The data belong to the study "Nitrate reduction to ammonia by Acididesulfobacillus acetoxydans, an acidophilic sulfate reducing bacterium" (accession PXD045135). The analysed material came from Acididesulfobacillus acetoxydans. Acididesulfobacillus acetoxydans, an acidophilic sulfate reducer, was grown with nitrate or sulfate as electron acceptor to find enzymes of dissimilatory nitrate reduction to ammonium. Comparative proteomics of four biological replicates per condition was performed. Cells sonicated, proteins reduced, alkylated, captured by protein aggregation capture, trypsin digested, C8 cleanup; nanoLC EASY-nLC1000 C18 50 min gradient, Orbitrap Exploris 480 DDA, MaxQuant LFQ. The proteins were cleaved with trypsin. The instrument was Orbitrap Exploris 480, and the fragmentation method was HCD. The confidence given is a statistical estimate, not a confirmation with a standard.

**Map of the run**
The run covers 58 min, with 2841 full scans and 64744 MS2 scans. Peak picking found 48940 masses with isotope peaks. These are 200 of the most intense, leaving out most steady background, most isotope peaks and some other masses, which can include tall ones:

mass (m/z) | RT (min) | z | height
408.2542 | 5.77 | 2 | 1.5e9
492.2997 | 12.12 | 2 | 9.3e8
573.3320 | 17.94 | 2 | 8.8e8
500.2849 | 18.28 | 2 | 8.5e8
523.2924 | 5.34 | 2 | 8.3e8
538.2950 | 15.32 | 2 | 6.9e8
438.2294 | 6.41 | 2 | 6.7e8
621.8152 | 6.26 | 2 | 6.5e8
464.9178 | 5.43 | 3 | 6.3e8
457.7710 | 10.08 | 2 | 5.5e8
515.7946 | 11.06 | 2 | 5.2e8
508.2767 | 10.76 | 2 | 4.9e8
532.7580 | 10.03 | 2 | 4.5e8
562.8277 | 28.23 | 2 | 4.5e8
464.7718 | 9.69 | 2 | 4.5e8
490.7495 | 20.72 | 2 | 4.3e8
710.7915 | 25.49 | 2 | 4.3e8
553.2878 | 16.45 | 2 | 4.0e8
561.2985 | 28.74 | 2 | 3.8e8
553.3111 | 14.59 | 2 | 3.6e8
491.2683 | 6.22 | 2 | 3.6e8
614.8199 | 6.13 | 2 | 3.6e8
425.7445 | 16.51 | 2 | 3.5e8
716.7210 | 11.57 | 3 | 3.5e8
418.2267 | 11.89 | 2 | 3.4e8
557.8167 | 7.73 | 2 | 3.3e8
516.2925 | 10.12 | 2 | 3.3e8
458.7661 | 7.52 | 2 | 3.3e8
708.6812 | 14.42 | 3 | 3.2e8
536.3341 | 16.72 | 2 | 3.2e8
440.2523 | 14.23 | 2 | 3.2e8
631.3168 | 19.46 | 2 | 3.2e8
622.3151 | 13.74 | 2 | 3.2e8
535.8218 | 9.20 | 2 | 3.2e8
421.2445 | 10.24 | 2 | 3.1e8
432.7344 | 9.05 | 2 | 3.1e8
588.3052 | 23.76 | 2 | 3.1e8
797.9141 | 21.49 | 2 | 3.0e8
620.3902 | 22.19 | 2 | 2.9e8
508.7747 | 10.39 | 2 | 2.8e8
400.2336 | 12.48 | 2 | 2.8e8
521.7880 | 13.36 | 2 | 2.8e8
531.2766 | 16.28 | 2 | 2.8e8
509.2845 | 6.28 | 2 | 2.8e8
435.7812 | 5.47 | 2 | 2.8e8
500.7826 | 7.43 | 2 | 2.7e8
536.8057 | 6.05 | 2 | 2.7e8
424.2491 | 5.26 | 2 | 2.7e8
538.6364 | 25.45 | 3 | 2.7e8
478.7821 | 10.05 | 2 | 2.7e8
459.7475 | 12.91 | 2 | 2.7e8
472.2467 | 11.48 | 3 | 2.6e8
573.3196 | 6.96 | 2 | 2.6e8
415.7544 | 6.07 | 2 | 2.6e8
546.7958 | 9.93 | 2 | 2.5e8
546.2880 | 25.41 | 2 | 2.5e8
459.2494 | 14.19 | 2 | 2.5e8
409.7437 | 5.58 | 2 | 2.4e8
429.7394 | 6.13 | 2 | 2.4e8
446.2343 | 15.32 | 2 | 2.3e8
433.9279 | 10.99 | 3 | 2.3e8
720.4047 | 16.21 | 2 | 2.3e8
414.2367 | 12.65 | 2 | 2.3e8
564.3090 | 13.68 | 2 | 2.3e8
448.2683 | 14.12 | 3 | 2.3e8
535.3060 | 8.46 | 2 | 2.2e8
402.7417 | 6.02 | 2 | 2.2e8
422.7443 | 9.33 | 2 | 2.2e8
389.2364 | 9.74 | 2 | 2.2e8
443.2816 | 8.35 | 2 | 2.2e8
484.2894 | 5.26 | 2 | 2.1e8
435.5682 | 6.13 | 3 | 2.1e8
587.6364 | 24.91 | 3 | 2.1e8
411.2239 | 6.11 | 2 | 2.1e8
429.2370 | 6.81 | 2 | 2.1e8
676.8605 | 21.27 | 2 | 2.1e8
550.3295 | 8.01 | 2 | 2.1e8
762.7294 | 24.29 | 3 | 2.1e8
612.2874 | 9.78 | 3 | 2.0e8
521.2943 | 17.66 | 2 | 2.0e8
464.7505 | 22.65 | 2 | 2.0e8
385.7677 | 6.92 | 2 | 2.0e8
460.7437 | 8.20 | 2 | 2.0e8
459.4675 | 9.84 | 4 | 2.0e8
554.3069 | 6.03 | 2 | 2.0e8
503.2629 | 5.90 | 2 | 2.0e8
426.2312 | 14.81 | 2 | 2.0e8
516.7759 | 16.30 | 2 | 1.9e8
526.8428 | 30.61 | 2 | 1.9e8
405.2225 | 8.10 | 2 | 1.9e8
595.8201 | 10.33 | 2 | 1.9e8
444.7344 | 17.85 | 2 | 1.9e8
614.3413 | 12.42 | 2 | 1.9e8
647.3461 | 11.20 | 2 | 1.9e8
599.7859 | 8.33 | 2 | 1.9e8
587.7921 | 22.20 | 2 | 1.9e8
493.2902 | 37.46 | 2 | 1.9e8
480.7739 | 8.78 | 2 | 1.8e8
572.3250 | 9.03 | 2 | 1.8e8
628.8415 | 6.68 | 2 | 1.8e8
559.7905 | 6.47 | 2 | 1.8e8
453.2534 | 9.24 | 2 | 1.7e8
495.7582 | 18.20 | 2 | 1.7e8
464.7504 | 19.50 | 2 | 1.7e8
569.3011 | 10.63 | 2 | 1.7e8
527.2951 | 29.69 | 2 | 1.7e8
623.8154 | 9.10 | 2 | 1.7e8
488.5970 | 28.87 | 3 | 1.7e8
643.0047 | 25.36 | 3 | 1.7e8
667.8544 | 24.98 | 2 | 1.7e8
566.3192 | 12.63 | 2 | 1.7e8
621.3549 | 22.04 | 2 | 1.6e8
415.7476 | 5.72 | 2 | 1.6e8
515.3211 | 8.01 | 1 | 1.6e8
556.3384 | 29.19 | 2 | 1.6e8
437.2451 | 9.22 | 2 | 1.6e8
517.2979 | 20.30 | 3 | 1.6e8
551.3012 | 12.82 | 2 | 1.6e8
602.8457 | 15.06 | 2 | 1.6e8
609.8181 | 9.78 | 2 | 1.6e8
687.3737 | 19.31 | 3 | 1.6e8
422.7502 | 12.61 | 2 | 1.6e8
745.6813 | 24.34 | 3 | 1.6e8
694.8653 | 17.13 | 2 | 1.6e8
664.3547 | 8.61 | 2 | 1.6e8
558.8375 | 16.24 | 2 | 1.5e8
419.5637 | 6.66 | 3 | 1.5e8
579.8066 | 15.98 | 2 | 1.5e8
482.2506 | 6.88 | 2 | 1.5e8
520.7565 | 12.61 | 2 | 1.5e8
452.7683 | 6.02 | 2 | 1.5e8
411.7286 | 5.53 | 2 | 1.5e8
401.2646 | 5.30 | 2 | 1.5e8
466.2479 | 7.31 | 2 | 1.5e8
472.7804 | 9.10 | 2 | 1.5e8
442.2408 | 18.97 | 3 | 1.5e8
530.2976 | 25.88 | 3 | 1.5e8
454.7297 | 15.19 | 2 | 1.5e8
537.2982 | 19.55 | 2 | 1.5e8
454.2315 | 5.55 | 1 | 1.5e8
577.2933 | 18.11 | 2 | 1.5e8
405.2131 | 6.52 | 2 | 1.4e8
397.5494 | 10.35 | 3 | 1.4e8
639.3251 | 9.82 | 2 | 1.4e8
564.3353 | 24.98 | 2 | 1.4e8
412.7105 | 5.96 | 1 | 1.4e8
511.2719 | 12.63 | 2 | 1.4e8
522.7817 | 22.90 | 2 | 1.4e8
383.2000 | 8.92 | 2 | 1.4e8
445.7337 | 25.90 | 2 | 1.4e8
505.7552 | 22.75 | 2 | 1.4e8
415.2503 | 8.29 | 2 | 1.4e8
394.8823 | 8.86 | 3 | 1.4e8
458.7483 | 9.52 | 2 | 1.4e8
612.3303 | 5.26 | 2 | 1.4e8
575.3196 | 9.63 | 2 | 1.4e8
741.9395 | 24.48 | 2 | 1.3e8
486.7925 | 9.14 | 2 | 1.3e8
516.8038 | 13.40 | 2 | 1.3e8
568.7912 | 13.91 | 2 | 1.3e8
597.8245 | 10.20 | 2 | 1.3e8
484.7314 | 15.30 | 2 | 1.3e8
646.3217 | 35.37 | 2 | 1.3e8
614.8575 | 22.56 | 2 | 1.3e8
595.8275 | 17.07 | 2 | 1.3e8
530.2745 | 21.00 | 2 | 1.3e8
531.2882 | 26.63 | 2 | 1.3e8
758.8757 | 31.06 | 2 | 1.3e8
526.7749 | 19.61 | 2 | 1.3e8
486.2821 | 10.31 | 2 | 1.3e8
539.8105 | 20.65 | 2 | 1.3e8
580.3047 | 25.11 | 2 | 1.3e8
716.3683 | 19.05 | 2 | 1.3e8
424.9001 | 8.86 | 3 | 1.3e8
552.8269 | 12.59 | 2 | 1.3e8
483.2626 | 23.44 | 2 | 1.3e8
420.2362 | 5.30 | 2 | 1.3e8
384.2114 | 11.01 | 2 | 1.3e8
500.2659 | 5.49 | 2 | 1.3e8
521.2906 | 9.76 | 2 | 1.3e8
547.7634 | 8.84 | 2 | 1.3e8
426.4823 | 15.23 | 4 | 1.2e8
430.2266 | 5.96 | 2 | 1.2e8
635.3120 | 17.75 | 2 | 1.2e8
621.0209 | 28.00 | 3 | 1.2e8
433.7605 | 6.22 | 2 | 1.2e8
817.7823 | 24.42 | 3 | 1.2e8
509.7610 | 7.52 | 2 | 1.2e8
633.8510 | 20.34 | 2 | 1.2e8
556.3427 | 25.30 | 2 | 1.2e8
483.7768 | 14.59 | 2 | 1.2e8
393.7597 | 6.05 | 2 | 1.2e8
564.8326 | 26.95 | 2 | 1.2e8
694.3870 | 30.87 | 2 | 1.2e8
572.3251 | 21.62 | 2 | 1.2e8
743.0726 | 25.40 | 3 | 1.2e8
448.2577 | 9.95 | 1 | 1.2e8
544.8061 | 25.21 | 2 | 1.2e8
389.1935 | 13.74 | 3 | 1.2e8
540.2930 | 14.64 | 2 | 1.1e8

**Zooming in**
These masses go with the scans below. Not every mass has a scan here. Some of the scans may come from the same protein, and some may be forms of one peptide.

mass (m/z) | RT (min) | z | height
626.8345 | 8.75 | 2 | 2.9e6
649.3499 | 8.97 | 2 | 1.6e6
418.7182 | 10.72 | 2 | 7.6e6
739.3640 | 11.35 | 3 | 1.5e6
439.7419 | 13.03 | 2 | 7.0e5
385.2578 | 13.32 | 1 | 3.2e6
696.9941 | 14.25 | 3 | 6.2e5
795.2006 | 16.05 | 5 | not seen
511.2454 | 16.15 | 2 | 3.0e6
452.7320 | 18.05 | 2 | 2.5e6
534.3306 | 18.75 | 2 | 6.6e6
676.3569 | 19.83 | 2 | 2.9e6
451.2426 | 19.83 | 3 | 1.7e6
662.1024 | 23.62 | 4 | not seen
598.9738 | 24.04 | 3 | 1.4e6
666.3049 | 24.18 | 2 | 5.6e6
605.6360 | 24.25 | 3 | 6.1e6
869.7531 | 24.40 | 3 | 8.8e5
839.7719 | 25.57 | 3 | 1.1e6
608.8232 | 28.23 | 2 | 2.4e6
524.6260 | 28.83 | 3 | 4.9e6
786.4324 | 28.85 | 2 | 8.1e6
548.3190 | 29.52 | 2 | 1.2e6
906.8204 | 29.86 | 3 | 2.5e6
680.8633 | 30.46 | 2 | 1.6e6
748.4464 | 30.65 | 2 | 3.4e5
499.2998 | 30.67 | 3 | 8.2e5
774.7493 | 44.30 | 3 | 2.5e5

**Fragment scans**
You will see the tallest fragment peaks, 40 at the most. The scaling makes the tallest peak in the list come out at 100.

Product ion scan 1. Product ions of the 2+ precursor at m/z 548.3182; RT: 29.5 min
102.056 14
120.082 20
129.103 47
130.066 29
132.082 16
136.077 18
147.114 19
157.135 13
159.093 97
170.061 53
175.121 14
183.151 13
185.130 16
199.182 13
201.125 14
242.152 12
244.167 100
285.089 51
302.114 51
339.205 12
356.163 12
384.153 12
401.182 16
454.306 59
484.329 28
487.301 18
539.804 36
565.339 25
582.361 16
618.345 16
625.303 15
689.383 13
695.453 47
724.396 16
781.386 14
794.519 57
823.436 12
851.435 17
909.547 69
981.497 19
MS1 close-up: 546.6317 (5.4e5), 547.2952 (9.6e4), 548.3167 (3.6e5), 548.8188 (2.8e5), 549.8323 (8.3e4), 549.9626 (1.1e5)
Rank 1: WDVLQPLPK
Estimated confidence: very strong, 99%
Fragment annotation:
102.056 14 ?
120.082 20 ?
129.103 47 y1-H2O
130.066 29 ?
132.082 16 ?
136.077 18 ?
147.114 19 y1
157.135 13 ?
159.093 97 immonium W
170.061 53 ?
175.121 14 ?
183.151 13 ?
185.130 16 ?
199.182 13 ?
201.125 14 ?
242.152 12 internal LQ
244.167 100 y2
285.089 51 ?
302.114 51 b2
339.205 12 internal LQP
356.163 12 ?
384.153 12 ?
401.182 16 b3
454.306 59 y4
484.329 28 ?
487.301 18 ?
539.804 36 precursor-NH3^2
565.339 25 y5-NH3
582.361 16 y5
618.345 16 ?
625.303 15 b5-NH3
689.383 13 ?
695.453 47 y6
724.396 16 ?
781.386 14 ?
794.519 57 y7
823.436 12 ?
851.435 17 ?
909.547 69 y8
981.497 19 ?

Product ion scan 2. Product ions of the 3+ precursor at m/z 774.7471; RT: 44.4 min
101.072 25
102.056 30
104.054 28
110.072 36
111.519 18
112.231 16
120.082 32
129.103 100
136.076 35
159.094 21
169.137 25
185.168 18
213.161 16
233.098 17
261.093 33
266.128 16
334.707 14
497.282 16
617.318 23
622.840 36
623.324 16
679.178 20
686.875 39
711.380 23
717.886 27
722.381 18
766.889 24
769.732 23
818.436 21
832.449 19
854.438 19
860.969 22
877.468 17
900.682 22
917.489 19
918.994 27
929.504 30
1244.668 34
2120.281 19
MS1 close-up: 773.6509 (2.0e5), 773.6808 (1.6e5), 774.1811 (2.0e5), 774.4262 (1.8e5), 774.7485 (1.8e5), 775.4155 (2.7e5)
Rank 1: MELLTDLYVSELIGKPVMDR
Estimated confidence: weak, 60%
Runners-up: none of these, weak, 40%
Fragment annotation:
101.072 25 ?
102.056 30 immonium E
104.054 28 immonium M
110.072 36 ?
111.519 18 ?
112.231 16 ?
120.082 32 ?
129.103 100 ?
136.076 35 immonium Y
159.094 21 ?
169.137 25 ?
185.168 18 ?
213.161 16 ?
233.098 17 a2
261.093 33 b2
266.128 16 ?
334.707 14 ?
497.282 16 ?
617.318 23 y5
622.840 36 y11^2
623.324 16 ?
679.178 20 ?
686.875 39 ?
711.380 23 ?
717.886 27 ?
722.381 18 ?
766.889 24 ?
769.732 23 ?
818.436 21 ?
832.449 19 ?
854.438 19 ?
860.969 22 ?
877.468 17 ?
900.682 22 ?
917.489 19 ?
918.994 27 ?
929.504 30 ?
1244.668 34 y11
2120.281 19 ?

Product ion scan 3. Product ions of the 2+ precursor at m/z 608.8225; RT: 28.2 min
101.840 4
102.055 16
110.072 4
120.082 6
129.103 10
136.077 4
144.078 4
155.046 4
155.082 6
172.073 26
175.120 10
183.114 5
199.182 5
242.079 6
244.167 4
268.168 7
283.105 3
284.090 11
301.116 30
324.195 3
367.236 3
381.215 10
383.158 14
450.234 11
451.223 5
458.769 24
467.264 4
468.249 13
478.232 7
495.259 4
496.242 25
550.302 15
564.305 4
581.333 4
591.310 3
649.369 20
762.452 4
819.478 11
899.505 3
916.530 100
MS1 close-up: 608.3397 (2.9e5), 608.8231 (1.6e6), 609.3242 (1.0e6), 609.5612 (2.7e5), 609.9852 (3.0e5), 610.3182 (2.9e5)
Rank 1: NGEPGIVFLDR
Estimated confidence: very strong, 99%
Fragment annotation:
101.840 4 ?
102.055 16 immonium E
110.072 4 ?
120.082 6 immonium F
129.103 10 ?
136.077 4 ?
144.078 4 a2
155.046 4 b2-NH3
155.082 6 internal PG
172.073 26 b2
175.120 10 y1
183.114 5 ?
199.182 5 ?
242.079 6 ?
244.167 4 ?
268.168 7 internal PGI
283.105 3 b3-H2O
284.090 11 b3-NH3
301.116 30 b3
324.195 3 ?
367.236 3 internal PGIV
381.215 10 ?
383.158 14 ?
450.234 11 ?
451.223 5 ?
458.769 24 y8^2
467.264 4 ?
468.249 13 ?
478.232 7 ?
495.259 4 ?
496.242 25 ?
550.302 15 y4
564.305 4 ?
581.333 4 ?
591.310 3 ?
649.369 20 y5
762.452 4 y6
819.478 11 y7
899.505 3 y8-NH3
916.530 100 y8

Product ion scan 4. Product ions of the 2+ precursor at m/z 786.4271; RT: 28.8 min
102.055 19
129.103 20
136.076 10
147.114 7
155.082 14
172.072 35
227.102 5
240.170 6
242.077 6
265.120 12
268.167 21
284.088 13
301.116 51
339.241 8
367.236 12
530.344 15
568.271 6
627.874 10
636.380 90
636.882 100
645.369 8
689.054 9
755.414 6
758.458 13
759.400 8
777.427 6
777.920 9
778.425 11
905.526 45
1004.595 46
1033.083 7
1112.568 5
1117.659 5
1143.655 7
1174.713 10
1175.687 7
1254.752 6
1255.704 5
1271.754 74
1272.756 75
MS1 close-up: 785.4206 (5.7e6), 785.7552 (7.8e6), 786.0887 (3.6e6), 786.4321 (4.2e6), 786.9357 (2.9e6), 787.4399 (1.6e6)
Compared with scan 3, the neutral mass is about 355.21 Da heavier. Shared peaks include that scan's b2 and b3. Moved by the same mass, divided by the ion's charge: scan 3's y4 to 905.526 (y7 here), y5 to 1004.595 (y8 here), y8 to 1271.754 (y11 here), y8^2 to 636.380 (y11^2 here).
Rank 1: NGEPGIVFLDRLNK
Estimated confidence: strong, 90%
Fragment annotation:
102.055 19 immonium E
129.103 20 y1-H2O
136.076 10 ?
147.114 7 y1
155.082 14 internal PG
172.072 35 b2
227.102 5 internal EP
240.170 6 ?
242.077 6 ?
265.120 12 ?
268.167 21 internal PGI
284.088 13 b3-NH3
301.116 51 b3
339.241 8 ?
367.236 12 internal PGIV
530.344 15 y4
568.271 6 b6
627.874 10 y11-NH3^2
636.380 90 y11^2
636.882 100 y11^2 M+1
645.369 8 y5
689.054 9 ?
755.414 6 ?
758.458 13 y6
759.400 8 ?
777.427 6 precursor-H2O^2
777.920 9 precursor-NH3^2
778.425 11 precursor-NH3^2 M+1
905.526 45 y7
1004.595 46 y8
1033.083 7 ?
1112.568 5 ?
1117.659 5 ?
1143.655 7 ?
1174.713 10 ?
1175.687 7 ?
1254.752 6 ?
1255.704 5 ?
1271.754 74 y11
1272.756 75 y11 M+1

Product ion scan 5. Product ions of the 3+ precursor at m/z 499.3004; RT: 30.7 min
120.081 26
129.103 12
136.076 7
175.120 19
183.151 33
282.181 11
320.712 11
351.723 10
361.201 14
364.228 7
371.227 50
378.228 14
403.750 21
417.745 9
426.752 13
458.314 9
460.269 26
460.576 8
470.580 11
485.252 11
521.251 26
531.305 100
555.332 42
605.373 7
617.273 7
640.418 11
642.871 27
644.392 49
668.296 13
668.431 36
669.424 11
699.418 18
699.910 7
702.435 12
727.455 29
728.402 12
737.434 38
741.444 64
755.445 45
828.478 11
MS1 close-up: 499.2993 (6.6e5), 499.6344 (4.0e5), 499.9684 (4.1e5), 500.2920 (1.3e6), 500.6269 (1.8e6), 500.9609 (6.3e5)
Rank 1: VRELGLSPLAVWR
Estimated confidence: very strong, 99%
Fragment annotation:
120.081 26 b2-NH3^2
129.103 12 ?
136.076 7 ?
175.120 19 y1
183.151 33 ?
282.181 11 internal PLA
320.712 11 ?
351.723 10 ?
361.201 14 y2
364.228 7 ?
371.227 50 y6^2
378.228 14 b7^2
403.750 21 ?
417.745 9 b8-H2O^2
426.752 13 b8^2
458.314 9 ?
460.269 26 y3
460.576 8 ?
470.580 11 ?
485.252 11 ?
521.251 26 ?
531.305 100 y4
555.332 42 b5
605.373 7 ?
617.273 7 ?
640.418 11 ?
642.871 27 ?
644.392 49 y5
668.296 13 ?
668.431 36 ?
669.424 11 ?
699.418 18 ?
699.910 7 ?
702.435 12 ?
727.455 29 a7
728.402 12 ?
737.434 38 b7-H2O
741.444 64 y6
755.445 45 b7
828.478 11 y7

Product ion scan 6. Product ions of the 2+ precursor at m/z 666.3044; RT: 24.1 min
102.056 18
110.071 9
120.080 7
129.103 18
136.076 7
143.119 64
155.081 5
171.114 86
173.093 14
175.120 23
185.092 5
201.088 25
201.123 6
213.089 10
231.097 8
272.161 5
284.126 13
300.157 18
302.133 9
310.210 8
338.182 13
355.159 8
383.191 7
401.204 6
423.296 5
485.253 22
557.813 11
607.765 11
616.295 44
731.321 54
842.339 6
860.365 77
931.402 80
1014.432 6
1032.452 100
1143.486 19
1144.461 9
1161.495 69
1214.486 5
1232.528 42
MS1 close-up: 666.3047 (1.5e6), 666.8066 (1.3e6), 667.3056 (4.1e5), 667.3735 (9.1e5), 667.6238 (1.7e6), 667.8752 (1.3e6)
Rank 1: VAETAEDMFYR
Estimated confidence: very strong, 99%
Fragment annotation:
102.056 18 immonium E
110.071 9 ?
120.080 7 immonium F
129.103 18 ?
136.076 7 immonium Y
143.119 64 a2
155.081 5 internal TA-H2O
171.114 86 b2
173.093 14 internal TA
175.120 23 y1
185.092 5 ?
201.088 25 internal AE
201.123 6 ?
213.089 10 internal ET-H2O
231.097 8 internal ET
272.161 5 a3
284.126 13 ?
300.157 18 b3
302.133 9 ?
310.210 8 ?
338.182 13 y2
355.159 8 ?
383.191 7 b4-H2O
401.204 6 b4
423.296 5 ?
485.253 22 y3
557.813 11 ?
607.765 11 y10-H2O^2
616.295 44 y4
731.321 54 y5
842.339 6 ?
860.365 77 y6
931.402 80 y7
1014.432 6 y8-H2O
1032.452 100 y8
1143.486 19 y9-H2O
1144.461 9 y9-NH3
1161.495 69 y9
1214.486 5 ?
1232.528 42 y10

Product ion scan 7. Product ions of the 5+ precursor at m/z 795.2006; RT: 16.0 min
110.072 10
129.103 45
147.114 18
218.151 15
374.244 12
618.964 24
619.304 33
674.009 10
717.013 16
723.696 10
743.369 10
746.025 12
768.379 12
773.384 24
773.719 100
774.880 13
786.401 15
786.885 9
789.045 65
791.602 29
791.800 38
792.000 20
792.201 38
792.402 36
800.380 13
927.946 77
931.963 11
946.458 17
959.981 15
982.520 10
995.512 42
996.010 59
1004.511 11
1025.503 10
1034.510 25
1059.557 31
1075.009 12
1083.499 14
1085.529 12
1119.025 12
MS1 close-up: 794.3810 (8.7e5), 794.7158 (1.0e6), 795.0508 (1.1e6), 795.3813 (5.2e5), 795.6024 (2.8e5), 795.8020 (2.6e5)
Rank 1: GLTVYRDGSREEQVLSAGAKPSAGSEAGHGQTGVTGSQAR
Estimated confidence: weak, 60%
Runners-up: none of these, weak, 40%
Fragment annotation:
110.072 10 immonium H
129.103 45 ?
147.114 18 ?
218.151 15 ?
374.244 12 ?
618.964 24 y20^3
619.304 33 y6
674.009 10 ?
717.013 16 ?
723.696 10 ?
743.369 10 ?
746.025 12 ?
768.379 12 ?
773.384 24 ?
773.719 100 ?
774.880 13 ?
786.401 15 ?
786.885 9 b14-H2O^2
789.045 65 ?
791.602 29 precursor-H2O^5
791.800 38 precursor-NH3^5
792.000 20 precursor-NH3^5 M+1
792.201 38 precursor-NH3^5 M+2
792.402 36 precursor-NH3^5 M+3
800.380 13 y17^2
927.946 77 y20^2
931.963 11 ?
946.458 17 ?
959.981 15 b18^2
982.520 10 ?
995.512 42 b19^2
996.010 59 b19^2 M+1
1004.511 11 y10
1025.503 10 ?
1034.510 25 ?
1059.557 31 b20^2
1075.009 12 ?
1083.499 14 ?
1085.529 12 b33^3
1119.025 12 ?

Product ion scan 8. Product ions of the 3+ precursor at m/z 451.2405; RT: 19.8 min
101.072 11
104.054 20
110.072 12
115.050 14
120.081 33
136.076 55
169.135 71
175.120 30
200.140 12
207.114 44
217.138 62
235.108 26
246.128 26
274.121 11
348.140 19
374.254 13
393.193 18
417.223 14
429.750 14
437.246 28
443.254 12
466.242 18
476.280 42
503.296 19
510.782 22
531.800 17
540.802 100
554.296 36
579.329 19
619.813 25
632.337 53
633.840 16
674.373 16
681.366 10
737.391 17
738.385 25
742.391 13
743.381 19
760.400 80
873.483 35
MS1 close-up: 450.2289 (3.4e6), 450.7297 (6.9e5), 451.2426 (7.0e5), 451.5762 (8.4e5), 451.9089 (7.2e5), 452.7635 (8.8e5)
Rank 1: IMSFIQEEARK
Estimated confidence: very strong, 99%
Fragment annotation:
101.072 11 immonium Q
104.054 20 immonium M
110.072 12 ?
115.050 14 ?
120.081 33 immonium F
136.076 55 ?
169.135 71 ?
175.120 30 ?
200.140 12 ?
207.114 44 internal SF-CO
217.138 62 a2
235.108 26 internal SF
246.128 26 ?
274.121 11 ?
348.140 19 ?
374.254 13 y3
393.193 18 ?
417.223 14 ?
429.750 14 ?
437.246 28 y7^2
443.254 12 ?
466.242 18 ?
476.280 42 ?
503.296 19 y4
510.782 22 y8^2
531.800 17 ?
540.802 100 ?
554.296 36 y9^2
579.329 19 ?
619.813 25 y10^2
632.337 53 y5
633.840 16 ?
674.373 16 ?
681.366 10 ?
737.391 17 ?
738.385 25 ?
742.391 13 y6-H2O
743.381 19 y6-NH3
760.400 80 y6
873.483 35 y7

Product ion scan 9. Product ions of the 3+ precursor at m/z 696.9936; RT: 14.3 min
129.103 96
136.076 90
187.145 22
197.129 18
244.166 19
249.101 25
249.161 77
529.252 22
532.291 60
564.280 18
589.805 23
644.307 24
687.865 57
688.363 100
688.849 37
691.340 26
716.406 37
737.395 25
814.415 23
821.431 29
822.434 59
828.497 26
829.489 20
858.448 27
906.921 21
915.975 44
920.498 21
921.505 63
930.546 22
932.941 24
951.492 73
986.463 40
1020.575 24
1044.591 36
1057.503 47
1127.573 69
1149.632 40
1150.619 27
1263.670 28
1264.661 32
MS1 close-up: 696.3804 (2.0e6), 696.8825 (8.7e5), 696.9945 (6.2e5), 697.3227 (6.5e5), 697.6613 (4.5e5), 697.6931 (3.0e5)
Rank 1: YIDNANGNGLAGN[+0.9840]GLHESGSK
Estimated confidence: strong, 85%
Runners-up: none of these, very weak, 15%
Fragment annotation:
129.103 96 y1-H2O
136.076 90 immonium Y
187.145 22 ?
197.129 18 ?
244.166 19 ?
249.101 25 ?
249.161 77 a2
529.252 22 y11^2
532.291 60 ?
564.280 18 ?
589.805 23 ?
644.307 24 y6
687.865 57 ?
688.363 100 ?
688.849 37 ?
691.340 26 ?
716.406 37 ?
737.395 25 ?
814.415 23 y8
821.431 29 ?
822.434 59 ?
828.497 26 ?
829.489 20 ?
858.448 27 ?
906.921 21 y19^2
915.975 44 ?
920.498 21 ?
921.505 63 ?
930.546 22 ?
932.941 24 ?
951.492 73 ?
986.463 40 y10
1020.575 24 ?
1044.591 36 ?
1057.503 47 y11
1127.573 69 ?
1149.632 40 ?
1150.619 27 ?
1263.670 28 ?
1264.661 32 ?

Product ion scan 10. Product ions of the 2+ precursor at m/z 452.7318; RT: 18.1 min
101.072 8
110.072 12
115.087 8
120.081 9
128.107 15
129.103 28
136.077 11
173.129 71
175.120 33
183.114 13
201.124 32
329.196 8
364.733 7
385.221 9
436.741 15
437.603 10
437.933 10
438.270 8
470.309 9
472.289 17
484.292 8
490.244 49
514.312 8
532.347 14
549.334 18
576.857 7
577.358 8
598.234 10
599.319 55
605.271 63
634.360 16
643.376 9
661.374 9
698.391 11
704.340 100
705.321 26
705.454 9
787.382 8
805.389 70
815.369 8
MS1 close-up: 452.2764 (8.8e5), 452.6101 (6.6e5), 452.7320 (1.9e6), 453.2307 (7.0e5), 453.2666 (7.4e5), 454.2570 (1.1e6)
Rank 1: VTVDWER
Estimated confidence: very strong, 98%
Fragment annotation:
101.072 8 ?
110.072 12 ?
115.087 8 ?
120.081 9 ?
128.107 15 ?
129.103 28 ?
136.077 11 ?
173.129 71 a2
175.120 33 y1
183.114 13 b2-H2O
201.124 32 b2
329.196 8 ?
364.733 7 ?
385.221 9 ?
436.741 15 ?
437.603 10 ?
437.933 10 ?
438.270 8 ?
470.309 9 ?
472.289 17 ?
484.292 8 ?
490.244 49 y3
514.312 8 ?
532.347 14 ?
549.334 18 ?
576.857 7 ?
577.358 8 ?
598.234 10 ?
599.319 55 ?
605.271 63 y4
634.360 16 ?
643.376 9 ?
661.374 9 ?
698.391 11 ?
704.340 100 y5
705.321 26 ?
705.454 9 ?
787.382 8 y6-H2O
805.389 70 y6
815.369 8 ?
Likely co-fragmented peptide: RIDVDVQTGKVK/3 at m/z 453.27, with b3 at 385.221, b4 at 484.292, y5 at 532.347, b5 at 599.319, b6 at 698.391

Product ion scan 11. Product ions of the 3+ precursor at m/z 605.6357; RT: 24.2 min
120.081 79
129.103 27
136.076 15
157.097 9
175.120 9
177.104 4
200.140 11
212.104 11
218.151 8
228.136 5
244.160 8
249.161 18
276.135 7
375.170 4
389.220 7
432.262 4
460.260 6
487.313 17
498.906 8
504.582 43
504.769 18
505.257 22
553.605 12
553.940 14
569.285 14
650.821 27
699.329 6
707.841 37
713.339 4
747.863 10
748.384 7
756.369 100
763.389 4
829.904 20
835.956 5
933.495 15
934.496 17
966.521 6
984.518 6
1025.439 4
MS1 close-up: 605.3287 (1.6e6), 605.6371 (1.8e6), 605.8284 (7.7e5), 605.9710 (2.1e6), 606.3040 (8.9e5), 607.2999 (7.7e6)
Rank 1: GVFPNYEGSVYDGVRR
Estimated confidence: very strong, 99%
Fragment annotation:
120.081 79 immonium F
129.103 27 a2
136.076 15 immonium Y
157.097 9 b2
175.120 9 y1
177.104 4 ?
200.140 11 ?
212.104 11 internal PN
218.151 8 ?
228.136 5 ?
244.160 8 y4^2
249.161 18 ?
276.135 7 ?
375.170 4 internal PNY
389.220 7 ?
432.262 4 ?
460.260 6 ?
487.313 17 y4
498.906 8 ?
504.582 43 y13^3
504.769 18 y9^2
505.257 22 ?
553.605 12 y14^3
553.940 14 y14^3 M+1
569.285 14 y10^2
650.821 27 y11^2
699.329 6 y12-NH3^2
707.841 37 y12^2
713.339 4 ?
747.863 10 ?
748.384 7 y6-NH3
756.369 100 y13^2
763.389 4 ?
829.904 20 y14^2
835.956 5 ?
933.495 15 y8-H2O
934.496 17 y8-H2O M+1
966.521 6 ?
984.518 6 ?
1025.439 4 ?

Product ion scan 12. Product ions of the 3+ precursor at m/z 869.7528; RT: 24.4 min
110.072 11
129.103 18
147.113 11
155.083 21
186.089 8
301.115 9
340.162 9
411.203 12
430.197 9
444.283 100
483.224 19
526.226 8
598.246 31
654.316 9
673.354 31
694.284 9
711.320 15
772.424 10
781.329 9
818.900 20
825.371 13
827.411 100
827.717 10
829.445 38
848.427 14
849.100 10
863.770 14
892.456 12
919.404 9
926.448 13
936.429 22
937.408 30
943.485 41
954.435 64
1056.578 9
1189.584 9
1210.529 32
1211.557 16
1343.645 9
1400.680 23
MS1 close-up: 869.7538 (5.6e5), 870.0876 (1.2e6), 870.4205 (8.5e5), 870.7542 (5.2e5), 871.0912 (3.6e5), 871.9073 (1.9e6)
Rank 1: GQDPAGNASGVPGVGGDDLNGVNDPSLK
Estimated confidence: strong, 90%
Fragment annotation:
110.072 11 ?
129.103 18 y1-H2O
147.113 11 y1
155.083 21 internal PG
186.089 8 b2
301.115 9 b3
340.162 9 internal PAGN
411.203 12 internal PAGNA
430.197 9 ?
444.283 100 y4
483.224 19 internal PGVGGD
526.226 8 b6
598.246 31 ?
654.316 9 ?
673.354 31 y6
694.284 9 b8-NH3
711.320 15 ?
772.424 10 y7
781.329 9 ?
818.900 20 y17-NH3^2
825.371 13 ?
827.411 100 y17^2
827.717 10 ?
829.445 38 y8
848.427 14 ?
849.100 10 ?
863.770 14 ?
892.456 12 ?
919.404 9 ?
926.448 13 y9-NH3
936.429 22 b11-H2O
937.408 30 b11-NH3
943.485 41 y9
954.435 64 b11
1056.578 9 y10
1189.584 9 ?
1210.529 32 ?
1211.557 16 ?
1343.645 9 y13
1400.680 23 y14

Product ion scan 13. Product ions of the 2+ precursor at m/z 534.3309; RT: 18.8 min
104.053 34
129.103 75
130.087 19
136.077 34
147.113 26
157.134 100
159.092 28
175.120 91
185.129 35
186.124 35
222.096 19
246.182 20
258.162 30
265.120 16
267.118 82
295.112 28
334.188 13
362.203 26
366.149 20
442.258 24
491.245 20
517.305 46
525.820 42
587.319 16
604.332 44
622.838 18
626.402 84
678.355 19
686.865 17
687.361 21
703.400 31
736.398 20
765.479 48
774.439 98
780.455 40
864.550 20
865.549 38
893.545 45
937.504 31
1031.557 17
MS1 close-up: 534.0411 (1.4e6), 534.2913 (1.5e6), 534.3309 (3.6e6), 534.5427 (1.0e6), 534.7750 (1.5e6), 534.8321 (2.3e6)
Rank 1: WVRPQLIR
Estimated confidence: strong, 90%
Fragment annotation:
104.053 34 ?
129.103 75 ?
130.087 19 ?
136.077 34 ?
147.113 26 ?
157.134 100 ?
159.092 28 immonium W
175.120 91 y1
185.129 35 ?
186.124 35 ?
222.096 19 ?
246.182 20 ?
258.162 30 a2
265.120 16 ?
267.118 82 ?
295.112 28 ?
334.188 13 b5^2
362.203 26 ?
366.149 20 ?
442.258 24 b3
491.245 20 ?
517.305 46 ?
525.820 42 precursor-NH3^2
587.319 16 ?
604.332 44 ?
622.838 18 ?
626.402 84 y5
678.355 19 ?
686.865 17 ?
687.361 21 ?
703.400 31 ?
736.398 20 ?
765.479 48 y6-NH3
774.439 98 ?
780.455 40 b6
864.550 20 y7-NH3
865.549 38 a7
893.545 45 b7
937.504 31 ?
1031.557 17 ?
Likely co-fragmented peptide: MYAVIETGGK/2 at m/z 534.77, with y1 at 147.113, b2 at 295.112, y4 at 362.203, b3 at 366.149, y5 at 491.245, y6 at 604.332, y7 at 703.400, y8 at 774.439, y9 at 937.504

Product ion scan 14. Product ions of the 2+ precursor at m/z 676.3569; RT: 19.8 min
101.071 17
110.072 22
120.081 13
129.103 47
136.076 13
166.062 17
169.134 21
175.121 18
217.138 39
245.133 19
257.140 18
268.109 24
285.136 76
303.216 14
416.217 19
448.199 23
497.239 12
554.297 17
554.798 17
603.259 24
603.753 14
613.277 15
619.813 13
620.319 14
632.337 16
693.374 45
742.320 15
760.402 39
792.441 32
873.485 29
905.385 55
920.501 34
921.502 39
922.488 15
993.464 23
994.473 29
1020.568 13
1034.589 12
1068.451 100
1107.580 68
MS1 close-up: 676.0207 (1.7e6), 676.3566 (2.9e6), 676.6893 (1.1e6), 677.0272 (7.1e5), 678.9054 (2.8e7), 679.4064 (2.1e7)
Same neutral mass as scan 8, in a different charge state and at about the same time. Recurring here: scan 8's y5, y6, y7, y9^2 and y10^2.
Rank 1: IMSFIQEEARK
Estimated confidence: very strong, 99%
Fragment annotation:
101.071 17 immonium Q
110.072 22 ?
120.081 13 immonium F
129.103 47 y1-H2O
136.076 13 ?
166.062 17 ?
169.134 21 ?
175.121 18 ?
217.138 39 a2
245.133 19 b2
257.140 18 ?
268.109 24 ?
285.136 76 ?
303.216 14 y2
416.217 19 ?
448.199 23 ?
497.239 12 ?
554.297 17 y9^2
554.798 17 y9^2 M+1
603.259 24 ?
603.753 14 ?
613.277 15 ?
619.813 13 y10^2
620.319 14 y10^2 M+1
632.337 16 y5
693.374 45 ?
742.320 15 ?
760.402 39 y6
792.441 32 ?
873.485 29 y7
905.385 55 ?
920.501 34 ?
921.502 39 ?
922.488 15 ?
993.464 23 ?
994.473 29 ?
1020.568 13 y8
1034.589 12 ?
1068.451 100 ?
1107.580 68 y9
Likely co-fragmented peptide: FHYYEGYSMR/2 at m/z 676.79, with y1 at 175.121, b2 at 285.136, b3 at 448.199, y5 at 613.277, y6 at 742.320, y7 at 905.385, y8 at 1068.451

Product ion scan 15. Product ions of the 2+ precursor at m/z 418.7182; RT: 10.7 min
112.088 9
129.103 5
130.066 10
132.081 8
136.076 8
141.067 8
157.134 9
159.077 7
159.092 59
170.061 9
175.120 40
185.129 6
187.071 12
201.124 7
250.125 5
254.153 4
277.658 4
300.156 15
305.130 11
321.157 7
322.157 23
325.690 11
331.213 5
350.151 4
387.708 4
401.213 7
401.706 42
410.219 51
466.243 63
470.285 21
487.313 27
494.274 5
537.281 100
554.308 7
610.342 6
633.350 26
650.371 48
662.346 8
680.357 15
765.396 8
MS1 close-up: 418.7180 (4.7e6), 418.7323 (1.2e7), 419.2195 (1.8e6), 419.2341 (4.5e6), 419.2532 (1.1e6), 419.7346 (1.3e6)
Rank 1: ADIAGAYR
Estimated confidence: very strong, 99%
Fragment annotation:
112.088 9 immonium R-NH3
129.103 5 ?
130.066 10 ?
132.081 8 ?
136.076 8 immonium Y
141.067 8 ?
157.134 9 internal IA-CO
159.077 7 a2
159.092 59 ?
170.061 9 ?
175.120 40 y1
185.129 6 internal IA
187.071 12 b2
201.124 7 ?
250.125 5 ?
254.153 4 ?
277.658 4 ?
300.156 15 b3
305.130 11 ?
321.157 7 y2-NH3
322.157 23 ?
325.690 11 y6^2
331.213 5 ?
350.151 4 ?
387.708 4 ?
401.213 7 ?
401.706 42 ?
410.219 51 ?
466.243 63 y4
470.285 21 ?
487.313 27 ?
494.274 5 ?
537.281 100 y5
554.308 7 ?
610.342 6 ?
633.350 26 ?
650.371 48 y6
662.346 8 ?
680.357 15 ?
765.396 8 y7

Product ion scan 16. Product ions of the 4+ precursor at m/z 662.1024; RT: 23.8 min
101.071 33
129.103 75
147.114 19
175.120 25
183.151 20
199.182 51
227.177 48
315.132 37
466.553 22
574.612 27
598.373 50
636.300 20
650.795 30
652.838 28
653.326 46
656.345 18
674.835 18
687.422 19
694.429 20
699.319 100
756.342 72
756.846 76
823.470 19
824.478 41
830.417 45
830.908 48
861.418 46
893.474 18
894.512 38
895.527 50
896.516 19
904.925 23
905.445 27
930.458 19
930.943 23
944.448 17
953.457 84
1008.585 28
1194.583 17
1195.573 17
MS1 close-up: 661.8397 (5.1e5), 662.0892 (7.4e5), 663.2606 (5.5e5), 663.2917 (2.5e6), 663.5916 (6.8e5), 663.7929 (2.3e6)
Rank 1: KFVALQVAEPDVHYAPVKEDAYR
Estimated confidence: weak, 60%
Runners-up: none of these, weak, 40%
Fragment annotation:
101.071 33 immonium Q
129.103 75 ?
147.114 19 ?
175.120 25 y1
183.151 20 ?
199.182 51 ?
227.177 48 ?
315.132 37 ?
466.553 22 ?
574.612 27 ?
598.373 50 ?
636.300 20 ?
650.795 30 ?
652.838 28 ?
653.326 46 ?
656.345 18 ?
674.835 18 y11^2
687.422 19 b6
694.429 20 ?
699.319 100 ?
756.342 72 ?
756.846 76 ?
823.470 19 ?
824.478 41 ?
830.417 45 y14^2
830.908 48 ?
861.418 46 ?
893.474 18 ?
894.512 38 ?
895.527 50 ?
896.516 19 ?
904.925 23 ?
905.445 27 ?
930.458 19 y16^2
930.943 23 ?
944.448 17 ?
953.457 84 ?
1008.585 28 ?
1194.583 17 y10-NH3
1195.573 17 ?

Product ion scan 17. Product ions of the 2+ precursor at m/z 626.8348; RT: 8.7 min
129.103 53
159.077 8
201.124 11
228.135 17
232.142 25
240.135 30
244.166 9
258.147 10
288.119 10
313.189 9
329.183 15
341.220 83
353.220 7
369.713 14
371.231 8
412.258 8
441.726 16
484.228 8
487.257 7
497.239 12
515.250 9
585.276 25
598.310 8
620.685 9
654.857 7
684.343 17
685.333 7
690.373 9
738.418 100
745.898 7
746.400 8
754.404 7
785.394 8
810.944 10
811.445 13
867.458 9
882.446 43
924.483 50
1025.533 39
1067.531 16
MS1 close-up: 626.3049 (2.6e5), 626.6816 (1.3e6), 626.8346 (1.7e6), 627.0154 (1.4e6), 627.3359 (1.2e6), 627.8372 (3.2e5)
Rank 1: AGVTGEPASAAPPK
Estimated confidence: very strong, 99%
Fragment annotation:
129.103 53 y1-H2O
159.077 8 internal TG
201.124 11 internal VT
228.135 17 b3
232.142 25 ?
240.135 30 internal AAP
244.166 9 y2
258.147 10 ?
288.119 10 internal TGE
313.189 9 ?
329.183 15 b4
341.220 83 y3
353.220 7 ?
369.713 14 y8^2
371.231 8 ?
412.258 8 y4
441.726 16 ?
484.228 8 ?
487.257 7 a6
497.239 12 b6-H2O
515.250 9 b6
585.276 25 ?
598.310 8 ?
620.685 9 ?
654.857 7 ?
684.343 17 ?
685.333 7 ?
690.373 9 ?
738.418 100 y8
745.898 7 ?
746.400 8 ?
754.404 7 ?
785.394 8 ?
810.944 10 ?
811.445 13 ?
867.458 9 y9
882.446 43 ?
924.483 50 y10
1025.533 39 y11
1067.531 16 ?
Likely co-fragmented peptide: EKLQALKGQPTVTHDGR/3 at m/z 626.68, with y2 at 232.142, b2 at 258.147, b3 at 371.231, y4 at 484.228, y5 at 585.276, y6 at 684.343, y7 at 785.394, y8 at 882.446, y10 at 1067.531

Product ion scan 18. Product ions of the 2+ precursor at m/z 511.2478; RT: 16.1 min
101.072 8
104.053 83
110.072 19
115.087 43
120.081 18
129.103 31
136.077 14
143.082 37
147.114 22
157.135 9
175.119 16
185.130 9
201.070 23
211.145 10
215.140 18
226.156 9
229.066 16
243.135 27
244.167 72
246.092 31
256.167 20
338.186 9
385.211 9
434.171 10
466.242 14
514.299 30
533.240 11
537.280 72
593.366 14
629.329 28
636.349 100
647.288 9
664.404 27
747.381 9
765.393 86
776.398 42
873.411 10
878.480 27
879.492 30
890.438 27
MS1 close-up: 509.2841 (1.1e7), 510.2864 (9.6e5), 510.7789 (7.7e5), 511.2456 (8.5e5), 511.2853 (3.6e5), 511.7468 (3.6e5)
Rank 1: MNFDGNVPK
Estimated confidence: very strong, 99%
Fragment annotation:
101.072 8 ?
104.053 83 immonium M
110.072 19 ?
115.087 43 ?
120.081 18 immonium F
129.103 31 y1-H2O
136.077 14 ?
143.082 37 ?
147.114 22 y1
157.135 9 ?
175.119 16 ?
185.130 9 ?
201.070 23 ?
211.145 10 ?
215.140 18 ?
226.156 9 y2-H2O
229.066 16 b2-NH3
243.135 27 ?
244.167 72 y2
246.092 31 b2
256.167 20 ?
338.186 9 ?
385.211 9 ?
434.171 10 internal NFDG
466.242 14 ?
514.299 30 y5
533.240 11 ?
537.280 72 ?
593.366 14 ?
629.329 28 y6
636.349 100 ?
647.288 9 ?
664.404 27 ?
747.381 9 ?
765.393 86 ?
776.398 42 y7
873.411 10 y8-NH3
878.480 27 ?
879.492 30 ?
890.438 27 y8

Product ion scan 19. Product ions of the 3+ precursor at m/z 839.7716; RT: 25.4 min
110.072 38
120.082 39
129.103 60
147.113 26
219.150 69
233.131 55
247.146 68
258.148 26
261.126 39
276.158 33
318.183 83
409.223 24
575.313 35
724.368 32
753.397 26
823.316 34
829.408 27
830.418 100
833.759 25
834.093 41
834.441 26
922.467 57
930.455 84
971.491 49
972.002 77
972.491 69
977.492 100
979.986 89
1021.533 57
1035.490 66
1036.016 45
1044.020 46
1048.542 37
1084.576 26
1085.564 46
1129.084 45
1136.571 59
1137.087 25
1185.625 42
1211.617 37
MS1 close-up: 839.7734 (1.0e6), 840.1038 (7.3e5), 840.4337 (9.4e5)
Rank 1: FVALQVAEPDVHYAPVKEDAYR
Estimated confidence: very strong, 99%
Fragment annotation:
110.072 38 immonium H
120.082 39 immonium F
129.103 60 ?
147.113 26 ?
219.150 69 a2
233.131 55 ?
247.146 68 b2
258.148 26 internal KE
261.126 39 ?
276.158 33 ?
318.183 83 b3
409.223 24 y3
575.313 35 ?
724.368 32 y12^2
753.397 26 ?
823.316 34 ?
829.408 27 ?
830.418 100 y14^2
833.759 25 precursor-H2O^3
834.093 41 precursor-NH3^3
834.441 26 ?
922.467 57 ?
930.455 84 y16^2
971.491 49 y17-NH3^2
972.002 77 ?
972.491 69 ?
977.492 100 y8
979.986 89 y17^2
1021.533 57 ?
1035.490 66 y18-NH3^2
1036.016 45 ?
1044.020 46 y18^2
1048.542 37 y9
1084.576 26 ?
1085.564 46 ?
1129.084 45 ?
1136.571 59 ?
1137.087 25 ?
1185.625 42 y21^2
1211.617 37 y10

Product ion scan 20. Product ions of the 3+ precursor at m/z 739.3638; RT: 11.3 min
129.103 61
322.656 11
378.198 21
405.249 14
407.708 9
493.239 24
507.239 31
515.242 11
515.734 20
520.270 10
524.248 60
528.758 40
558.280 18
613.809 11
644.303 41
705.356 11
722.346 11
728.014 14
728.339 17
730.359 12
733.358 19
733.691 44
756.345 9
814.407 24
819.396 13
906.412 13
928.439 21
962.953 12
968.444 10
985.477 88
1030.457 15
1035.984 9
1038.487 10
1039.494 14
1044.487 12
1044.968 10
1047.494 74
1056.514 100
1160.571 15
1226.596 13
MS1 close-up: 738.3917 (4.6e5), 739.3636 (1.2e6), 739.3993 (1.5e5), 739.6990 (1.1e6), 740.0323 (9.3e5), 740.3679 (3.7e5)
Rank 1: KYIDNANGNGLAGNGLHESGSK
Estimated confidence: very strong, 99%
Fragment annotation:
129.103 61 y1-H2O
322.656 11 y6^2
378.198 21 y4
405.249 14 b3
407.708 9 y8^2
493.239 24 y10^2
507.239 31 y5
515.242 11 b10-H2O^2
515.734 20 b10-NH3^2
520.270 10 b4
524.248 60 b10^2
528.758 40 y11^2
558.280 18 ?
613.809 11 y13^2
644.303 41 y6
705.356 11 b6
722.346 11 ?
728.014 14 ?
728.339 17 ?
730.359 12 b15^2
733.358 19 precursor-H2O^3
733.691 44 precursor-NH3^3
756.345 9 ?
814.407 24 y8
819.396 13 b7
906.412 13 y19^2
928.439 21 y9
962.953 12 y20^2
968.444 10 y10-NH3
985.477 88 y10
1030.457 15 b10-NH3
1035.984 9 y21-NH3^2
1038.487 10 y11-H2O
1039.494 14 y11-NH3
1044.487 12 y21^2
1044.968 10 ?
1047.494 74 b10
1056.514 100 y11
1160.571 15 b11
1226.596 13 y13

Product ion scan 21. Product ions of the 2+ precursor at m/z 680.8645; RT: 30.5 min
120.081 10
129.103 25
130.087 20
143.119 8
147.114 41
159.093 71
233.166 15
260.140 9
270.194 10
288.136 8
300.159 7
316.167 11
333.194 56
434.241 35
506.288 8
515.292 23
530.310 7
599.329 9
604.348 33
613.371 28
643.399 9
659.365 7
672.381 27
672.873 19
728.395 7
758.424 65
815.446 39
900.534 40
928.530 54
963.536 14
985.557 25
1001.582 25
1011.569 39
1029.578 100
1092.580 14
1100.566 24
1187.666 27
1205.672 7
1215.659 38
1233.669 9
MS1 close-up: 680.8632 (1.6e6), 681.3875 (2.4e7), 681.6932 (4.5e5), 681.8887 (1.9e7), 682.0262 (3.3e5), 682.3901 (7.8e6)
Rank 1: IFGSDIDPEVLR
Estimated confidence: strong, 90%
Fragment annotation:
120.081 10 immonium F
129.103 25 ?
130.087 20 ?
143.119 8 ?
147.114 41 ?
159.093 71 ?
233.166 15 a2
260.140 9 ?
270.194 10 ?
288.136 8 ?
300.159 7 ?
316.167 11 ?
333.194 56 ?
434.241 35 ?
506.288 8 ?
515.292 23 ?
530.310 7 ?
599.329 9 ?
604.348 33 ?
613.371 28 y5
643.399 9 ?
659.365 7 ?
672.381 27 ?
672.873 19 ?
728.395 7 y6
758.424 65 ?
815.446 39 ?
900.534 40 ?
928.530 54 ?
963.536 14 ?
985.557 25 ?
1001.582 25 ?
1011.569 39 ?
1029.578 100 ?
1092.580 14 ?
1100.566 24 y10
1187.666 27 ?
1205.672 7 ?
1215.659 38 ?
1233.669 9 ?
Likely co-fragmented peptide: RLPYLDGITWK/2 at m/z 681.39, with y1 at 147.114, b2 at 270.194, y2 at 333.194, y3 at 434.241, b4 at 530.310, y5 at 604.348, b6 at 758.424, b7 at 815.446, b8 at 928.530, b9 at 1029.578, y9 at 1092.580, b10 at 1215.659

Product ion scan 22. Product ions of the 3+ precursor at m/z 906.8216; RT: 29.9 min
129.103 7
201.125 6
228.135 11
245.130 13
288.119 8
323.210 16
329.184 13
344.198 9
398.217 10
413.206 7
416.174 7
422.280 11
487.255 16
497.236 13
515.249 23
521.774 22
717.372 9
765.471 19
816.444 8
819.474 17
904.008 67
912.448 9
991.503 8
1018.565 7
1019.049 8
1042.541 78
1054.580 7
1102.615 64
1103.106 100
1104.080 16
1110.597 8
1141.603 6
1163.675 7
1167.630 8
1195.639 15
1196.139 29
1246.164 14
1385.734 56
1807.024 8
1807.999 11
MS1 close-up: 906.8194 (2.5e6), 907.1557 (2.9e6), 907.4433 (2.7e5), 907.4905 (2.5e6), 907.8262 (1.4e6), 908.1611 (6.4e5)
Against scan 17, this peptide measures about 1465.79 Da heavier. Recurring here: scan 17's b3, b4 and b6. Moved by the same mass, divided by the ion's charge: scan 17's y8^2 to 1102.615 (y21^2 here).
Rank 1: AGVTGEPASAAPPKVPFVPEVNTVMPR
Estimated confidence: strong, 90%
Fragment annotation:
129.103 7 ?
201.125 6 internal VT
228.135 11 b3
245.130 13 internal PF
288.119 8 internal TGE
323.210 16 internal PPK
329.184 13 b4
344.198 9 internal VPF
398.217 10 ?
413.206 7 ?
416.174 7 ?
422.280 11 internal PPKV
487.255 16 a6
497.236 13 b6-H2O
515.249 23 b6
521.774 22 y9^2
717.372 9 y6
765.471 19 ?
816.444 8 y7
819.474 17 ?
904.008 67 y16^2
912.448 9 b11
991.503 8 ?
1018.565 7 y19^2
1019.049 8 ?
1042.541 78 y9
1054.580 7 ?
1102.615 64 y21^2
1103.106 100 ?
1104.080 16 ?
1110.597 8 ?
1141.603 6 y10
1163.675 7 ?
1167.630 8 ?
1195.639 15 y23^2
1196.139 29 y23^2 M+1
1246.164 14 y24^2
1385.734 56 y12
1807.024 8 ?
1807.999 11 ?

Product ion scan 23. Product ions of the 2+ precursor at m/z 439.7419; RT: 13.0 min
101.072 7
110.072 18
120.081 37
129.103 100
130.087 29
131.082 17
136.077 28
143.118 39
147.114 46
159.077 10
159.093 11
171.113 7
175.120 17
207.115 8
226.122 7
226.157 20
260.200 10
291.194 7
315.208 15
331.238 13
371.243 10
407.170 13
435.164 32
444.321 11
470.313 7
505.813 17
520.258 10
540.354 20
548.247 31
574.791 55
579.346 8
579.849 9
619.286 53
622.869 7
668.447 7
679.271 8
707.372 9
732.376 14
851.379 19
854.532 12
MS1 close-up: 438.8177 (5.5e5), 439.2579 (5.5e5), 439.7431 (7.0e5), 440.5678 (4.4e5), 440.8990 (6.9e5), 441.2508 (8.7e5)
Rank 1: [-17.0265]-QGEHLALK
Estimated confidence: very strong, 98%
Fragment annotation:
101.072 7 immonium Q
110.072 18 immonium H
120.081 37 ?
129.103 100 y1-H2O
130.087 29 y1-NH3
131.082 17 ?
136.077 28 ?
143.118 39 ?
147.114 46 y1
159.077 10 ?
159.093 11 ?
171.113 7 ?
175.120 17 ?
207.115 8 ?
226.122 7 ?
226.157 20 ?
260.200 10 y2
291.194 7 y5^2
315.208 15 ?
331.238 13 y3
371.243 10 ?
407.170 13 a4
435.164 32 b4
444.321 11 y4
470.313 7 ?
505.813 17 ?
520.258 10 a5
540.354 20 ?
548.247 31 b5
574.791 55 ?
579.346 8 ?
579.849 9 ?
619.286 53 b6
622.869 7 ?
668.447 7 ?
679.271 8 ?
707.372 9 ?
732.376 14 b7
851.379 19 ?
854.532 12 ?

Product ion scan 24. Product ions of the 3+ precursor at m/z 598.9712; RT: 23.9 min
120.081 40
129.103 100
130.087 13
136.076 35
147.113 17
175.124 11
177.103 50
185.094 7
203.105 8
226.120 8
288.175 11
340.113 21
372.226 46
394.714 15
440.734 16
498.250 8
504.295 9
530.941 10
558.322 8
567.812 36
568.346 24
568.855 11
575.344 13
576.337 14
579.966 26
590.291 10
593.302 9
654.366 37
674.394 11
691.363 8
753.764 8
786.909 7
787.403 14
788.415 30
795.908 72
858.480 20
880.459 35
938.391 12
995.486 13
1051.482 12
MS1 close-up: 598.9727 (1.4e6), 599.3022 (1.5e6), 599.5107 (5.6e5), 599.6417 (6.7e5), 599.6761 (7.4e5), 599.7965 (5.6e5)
Rank 1: no reliable match

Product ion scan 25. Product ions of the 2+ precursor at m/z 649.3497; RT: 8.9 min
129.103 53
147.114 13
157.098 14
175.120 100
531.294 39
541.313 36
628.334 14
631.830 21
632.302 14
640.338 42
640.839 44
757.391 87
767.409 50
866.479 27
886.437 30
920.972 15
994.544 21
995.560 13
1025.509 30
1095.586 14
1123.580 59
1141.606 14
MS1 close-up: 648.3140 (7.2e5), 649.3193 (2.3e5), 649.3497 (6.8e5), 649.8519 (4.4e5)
Rank 1: GVVREPEVQER
Estimated confidence: very strong, 99%
Fragment annotation:
129.103 53 a2
147.114 13 ?
157.098 14 b2
175.120 100 y1
531.294 39 y4
541.313 36 b5
628.334 14 ?
631.830 21 ?
632.302 14 ?
640.338 42 precursor-H2O^2
640.839 44 precursor-NH3^2
757.391 87 y6
767.409 50 b7
866.479 27 b8
886.437 30 y7
920.972 15 ?
994.544 21 b9
995.560 13 ?
1025.509 30 y8-NH3
1095.586 14 a10
1123.580 59 b10
1141.606 14 y9

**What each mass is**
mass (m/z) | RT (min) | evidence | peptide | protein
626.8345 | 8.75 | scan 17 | AGVTGEPASAAPPK | Ribonucleoside-diphosphate reductase (A0A8S0VVS0)
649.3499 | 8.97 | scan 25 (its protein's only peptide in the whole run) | GVVREPEVQER | 16S/23S rRNA (Cytidine-2'-O)-methyltransferase TlyA (A0A8S0WZQ7) (rests on one peptide)
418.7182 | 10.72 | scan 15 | ADIAGAYR | Ribonucleoside-diphosphate reductase (A0A8S0VVS0)
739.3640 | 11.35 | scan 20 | KYIDNANGNGLAGNGLHESGSK | Ribonucleoside-diphosphate reductase (A0A8S0VVS0)
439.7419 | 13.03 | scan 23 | [-17.0265]-QGEHLALK | CBS domain protein (A0A8S0WND8)
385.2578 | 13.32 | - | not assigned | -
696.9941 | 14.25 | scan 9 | YIDNANGNGLAGN[+0.9840]GLHESGSK | Ribonucleoside-diphosphate reductase (A0A8S0VVS0)
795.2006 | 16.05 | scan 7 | GLTVYRDGSREEQVLSAGAKPSAGSEAGHGQTGVTGSQAR (uncertain) | Ribonucleoside-diphosphate reductase (A0A8S0VVS0), if the peptide is right
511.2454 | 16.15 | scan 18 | MNFDGNVPK | Ribonucleoside-diphosphate reductase (A0A8S0VVS0)
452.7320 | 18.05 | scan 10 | VTVDWER | Ribonucleoside-diphosphate reductase (A0A8S0VVS0)
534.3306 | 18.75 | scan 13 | WVRPQLIR | CBS domain protein (A0A8S0WND8)
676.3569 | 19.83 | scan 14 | IMSFIQEEARK | Ribonucleoside-diphosphate reductase (A0A8S0VVS0)
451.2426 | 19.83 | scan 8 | IMSFIQEEARK | Ribonucleoside-diphosphate reductase (A0A8S0VVS0)
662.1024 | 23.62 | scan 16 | KFVALQVAEPDVHYAPVKEDAYR (uncertain) | CBS domain protein (A0A8S0WND8), if the peptide is right
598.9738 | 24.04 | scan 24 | not assigned | -
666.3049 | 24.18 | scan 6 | VAETAEDMFYR | Ribonucleoside-diphosphate reductase (A0A8S0VVS0)
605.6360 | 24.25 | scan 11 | GVFPNYEGSVYDGVRR | Ribonucleoside-diphosphate reductase (A0A8S0VVS0)
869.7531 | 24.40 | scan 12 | GQDPAGNASGVPGVGGDDLNGVNDPSLK | Ribonucleoside-diphosphate reductase (A0A8S0VVS0)
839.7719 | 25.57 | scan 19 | FVALQVAEPDVHYAPVKEDAYR | CBS domain protein (A0A8S0WND8)
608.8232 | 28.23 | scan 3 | NGEPGIVFLDR | Ribonucleoside-diphosphate reductase (A0A8S0VVS0)
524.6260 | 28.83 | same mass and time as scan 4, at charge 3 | NGEPGIVFLDRLNK | Ribonucleoside-diphosphate reductase (A0A8S0VVS0)
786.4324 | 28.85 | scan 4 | NGEPGIVFLDRLNK | Ribonucleoside-diphosphate reductase (A0A8S0VVS0)
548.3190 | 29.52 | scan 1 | WDVLQPLPK | CBS domain protein (A0A8S0WND8)
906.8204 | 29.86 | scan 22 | AGVTGEPASAAPPKVPFVPEVNTVMPR | Ribonucleoside-diphosphate reductase (A0A8S0VVS0)
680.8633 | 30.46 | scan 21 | IFGSDIDPEVLR | Phosphatidylethanolamine N-methyltransferase (A0A8S0Y393)
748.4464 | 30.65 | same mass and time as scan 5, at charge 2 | VRELGLSPLAVWR | Acetyl-CoA acetyltransferase (A0A8S0WG65)
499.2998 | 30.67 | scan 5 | VRELGLSPLAVWR | Acetyl-CoA acetyltransferase (A0A8S0WG65)
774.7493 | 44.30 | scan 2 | MELLTDLYVSELIGKPVMDR (uncertain) | CBS domain protein (A0A8S0WND8), if the peptide is right

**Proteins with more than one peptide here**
- Scans 1, 13, 19 and 23: 4 peptides of CBS domain protein (DEACI_1908, A0A8S0WND8). These scans cover residues 68-89 and 150-174 of its 412 residues. Scans 2 and 16 may belong here too.
- Scans 3, 4, 6, 8, 9, 10, 11, 12, 14, 15, 17, 18, 20 and 22: 13 peptides of Ribonucleoside-diphosphate reductase (DEACI_0682, A0A8S0VVS0). These scans cover residues 1-9, 36-46, 255-268, 679-685, 751-761, 771-786, 913-920, 969-995 and 1096-1145 of its 1198 residues. Scan 7 may belong here too.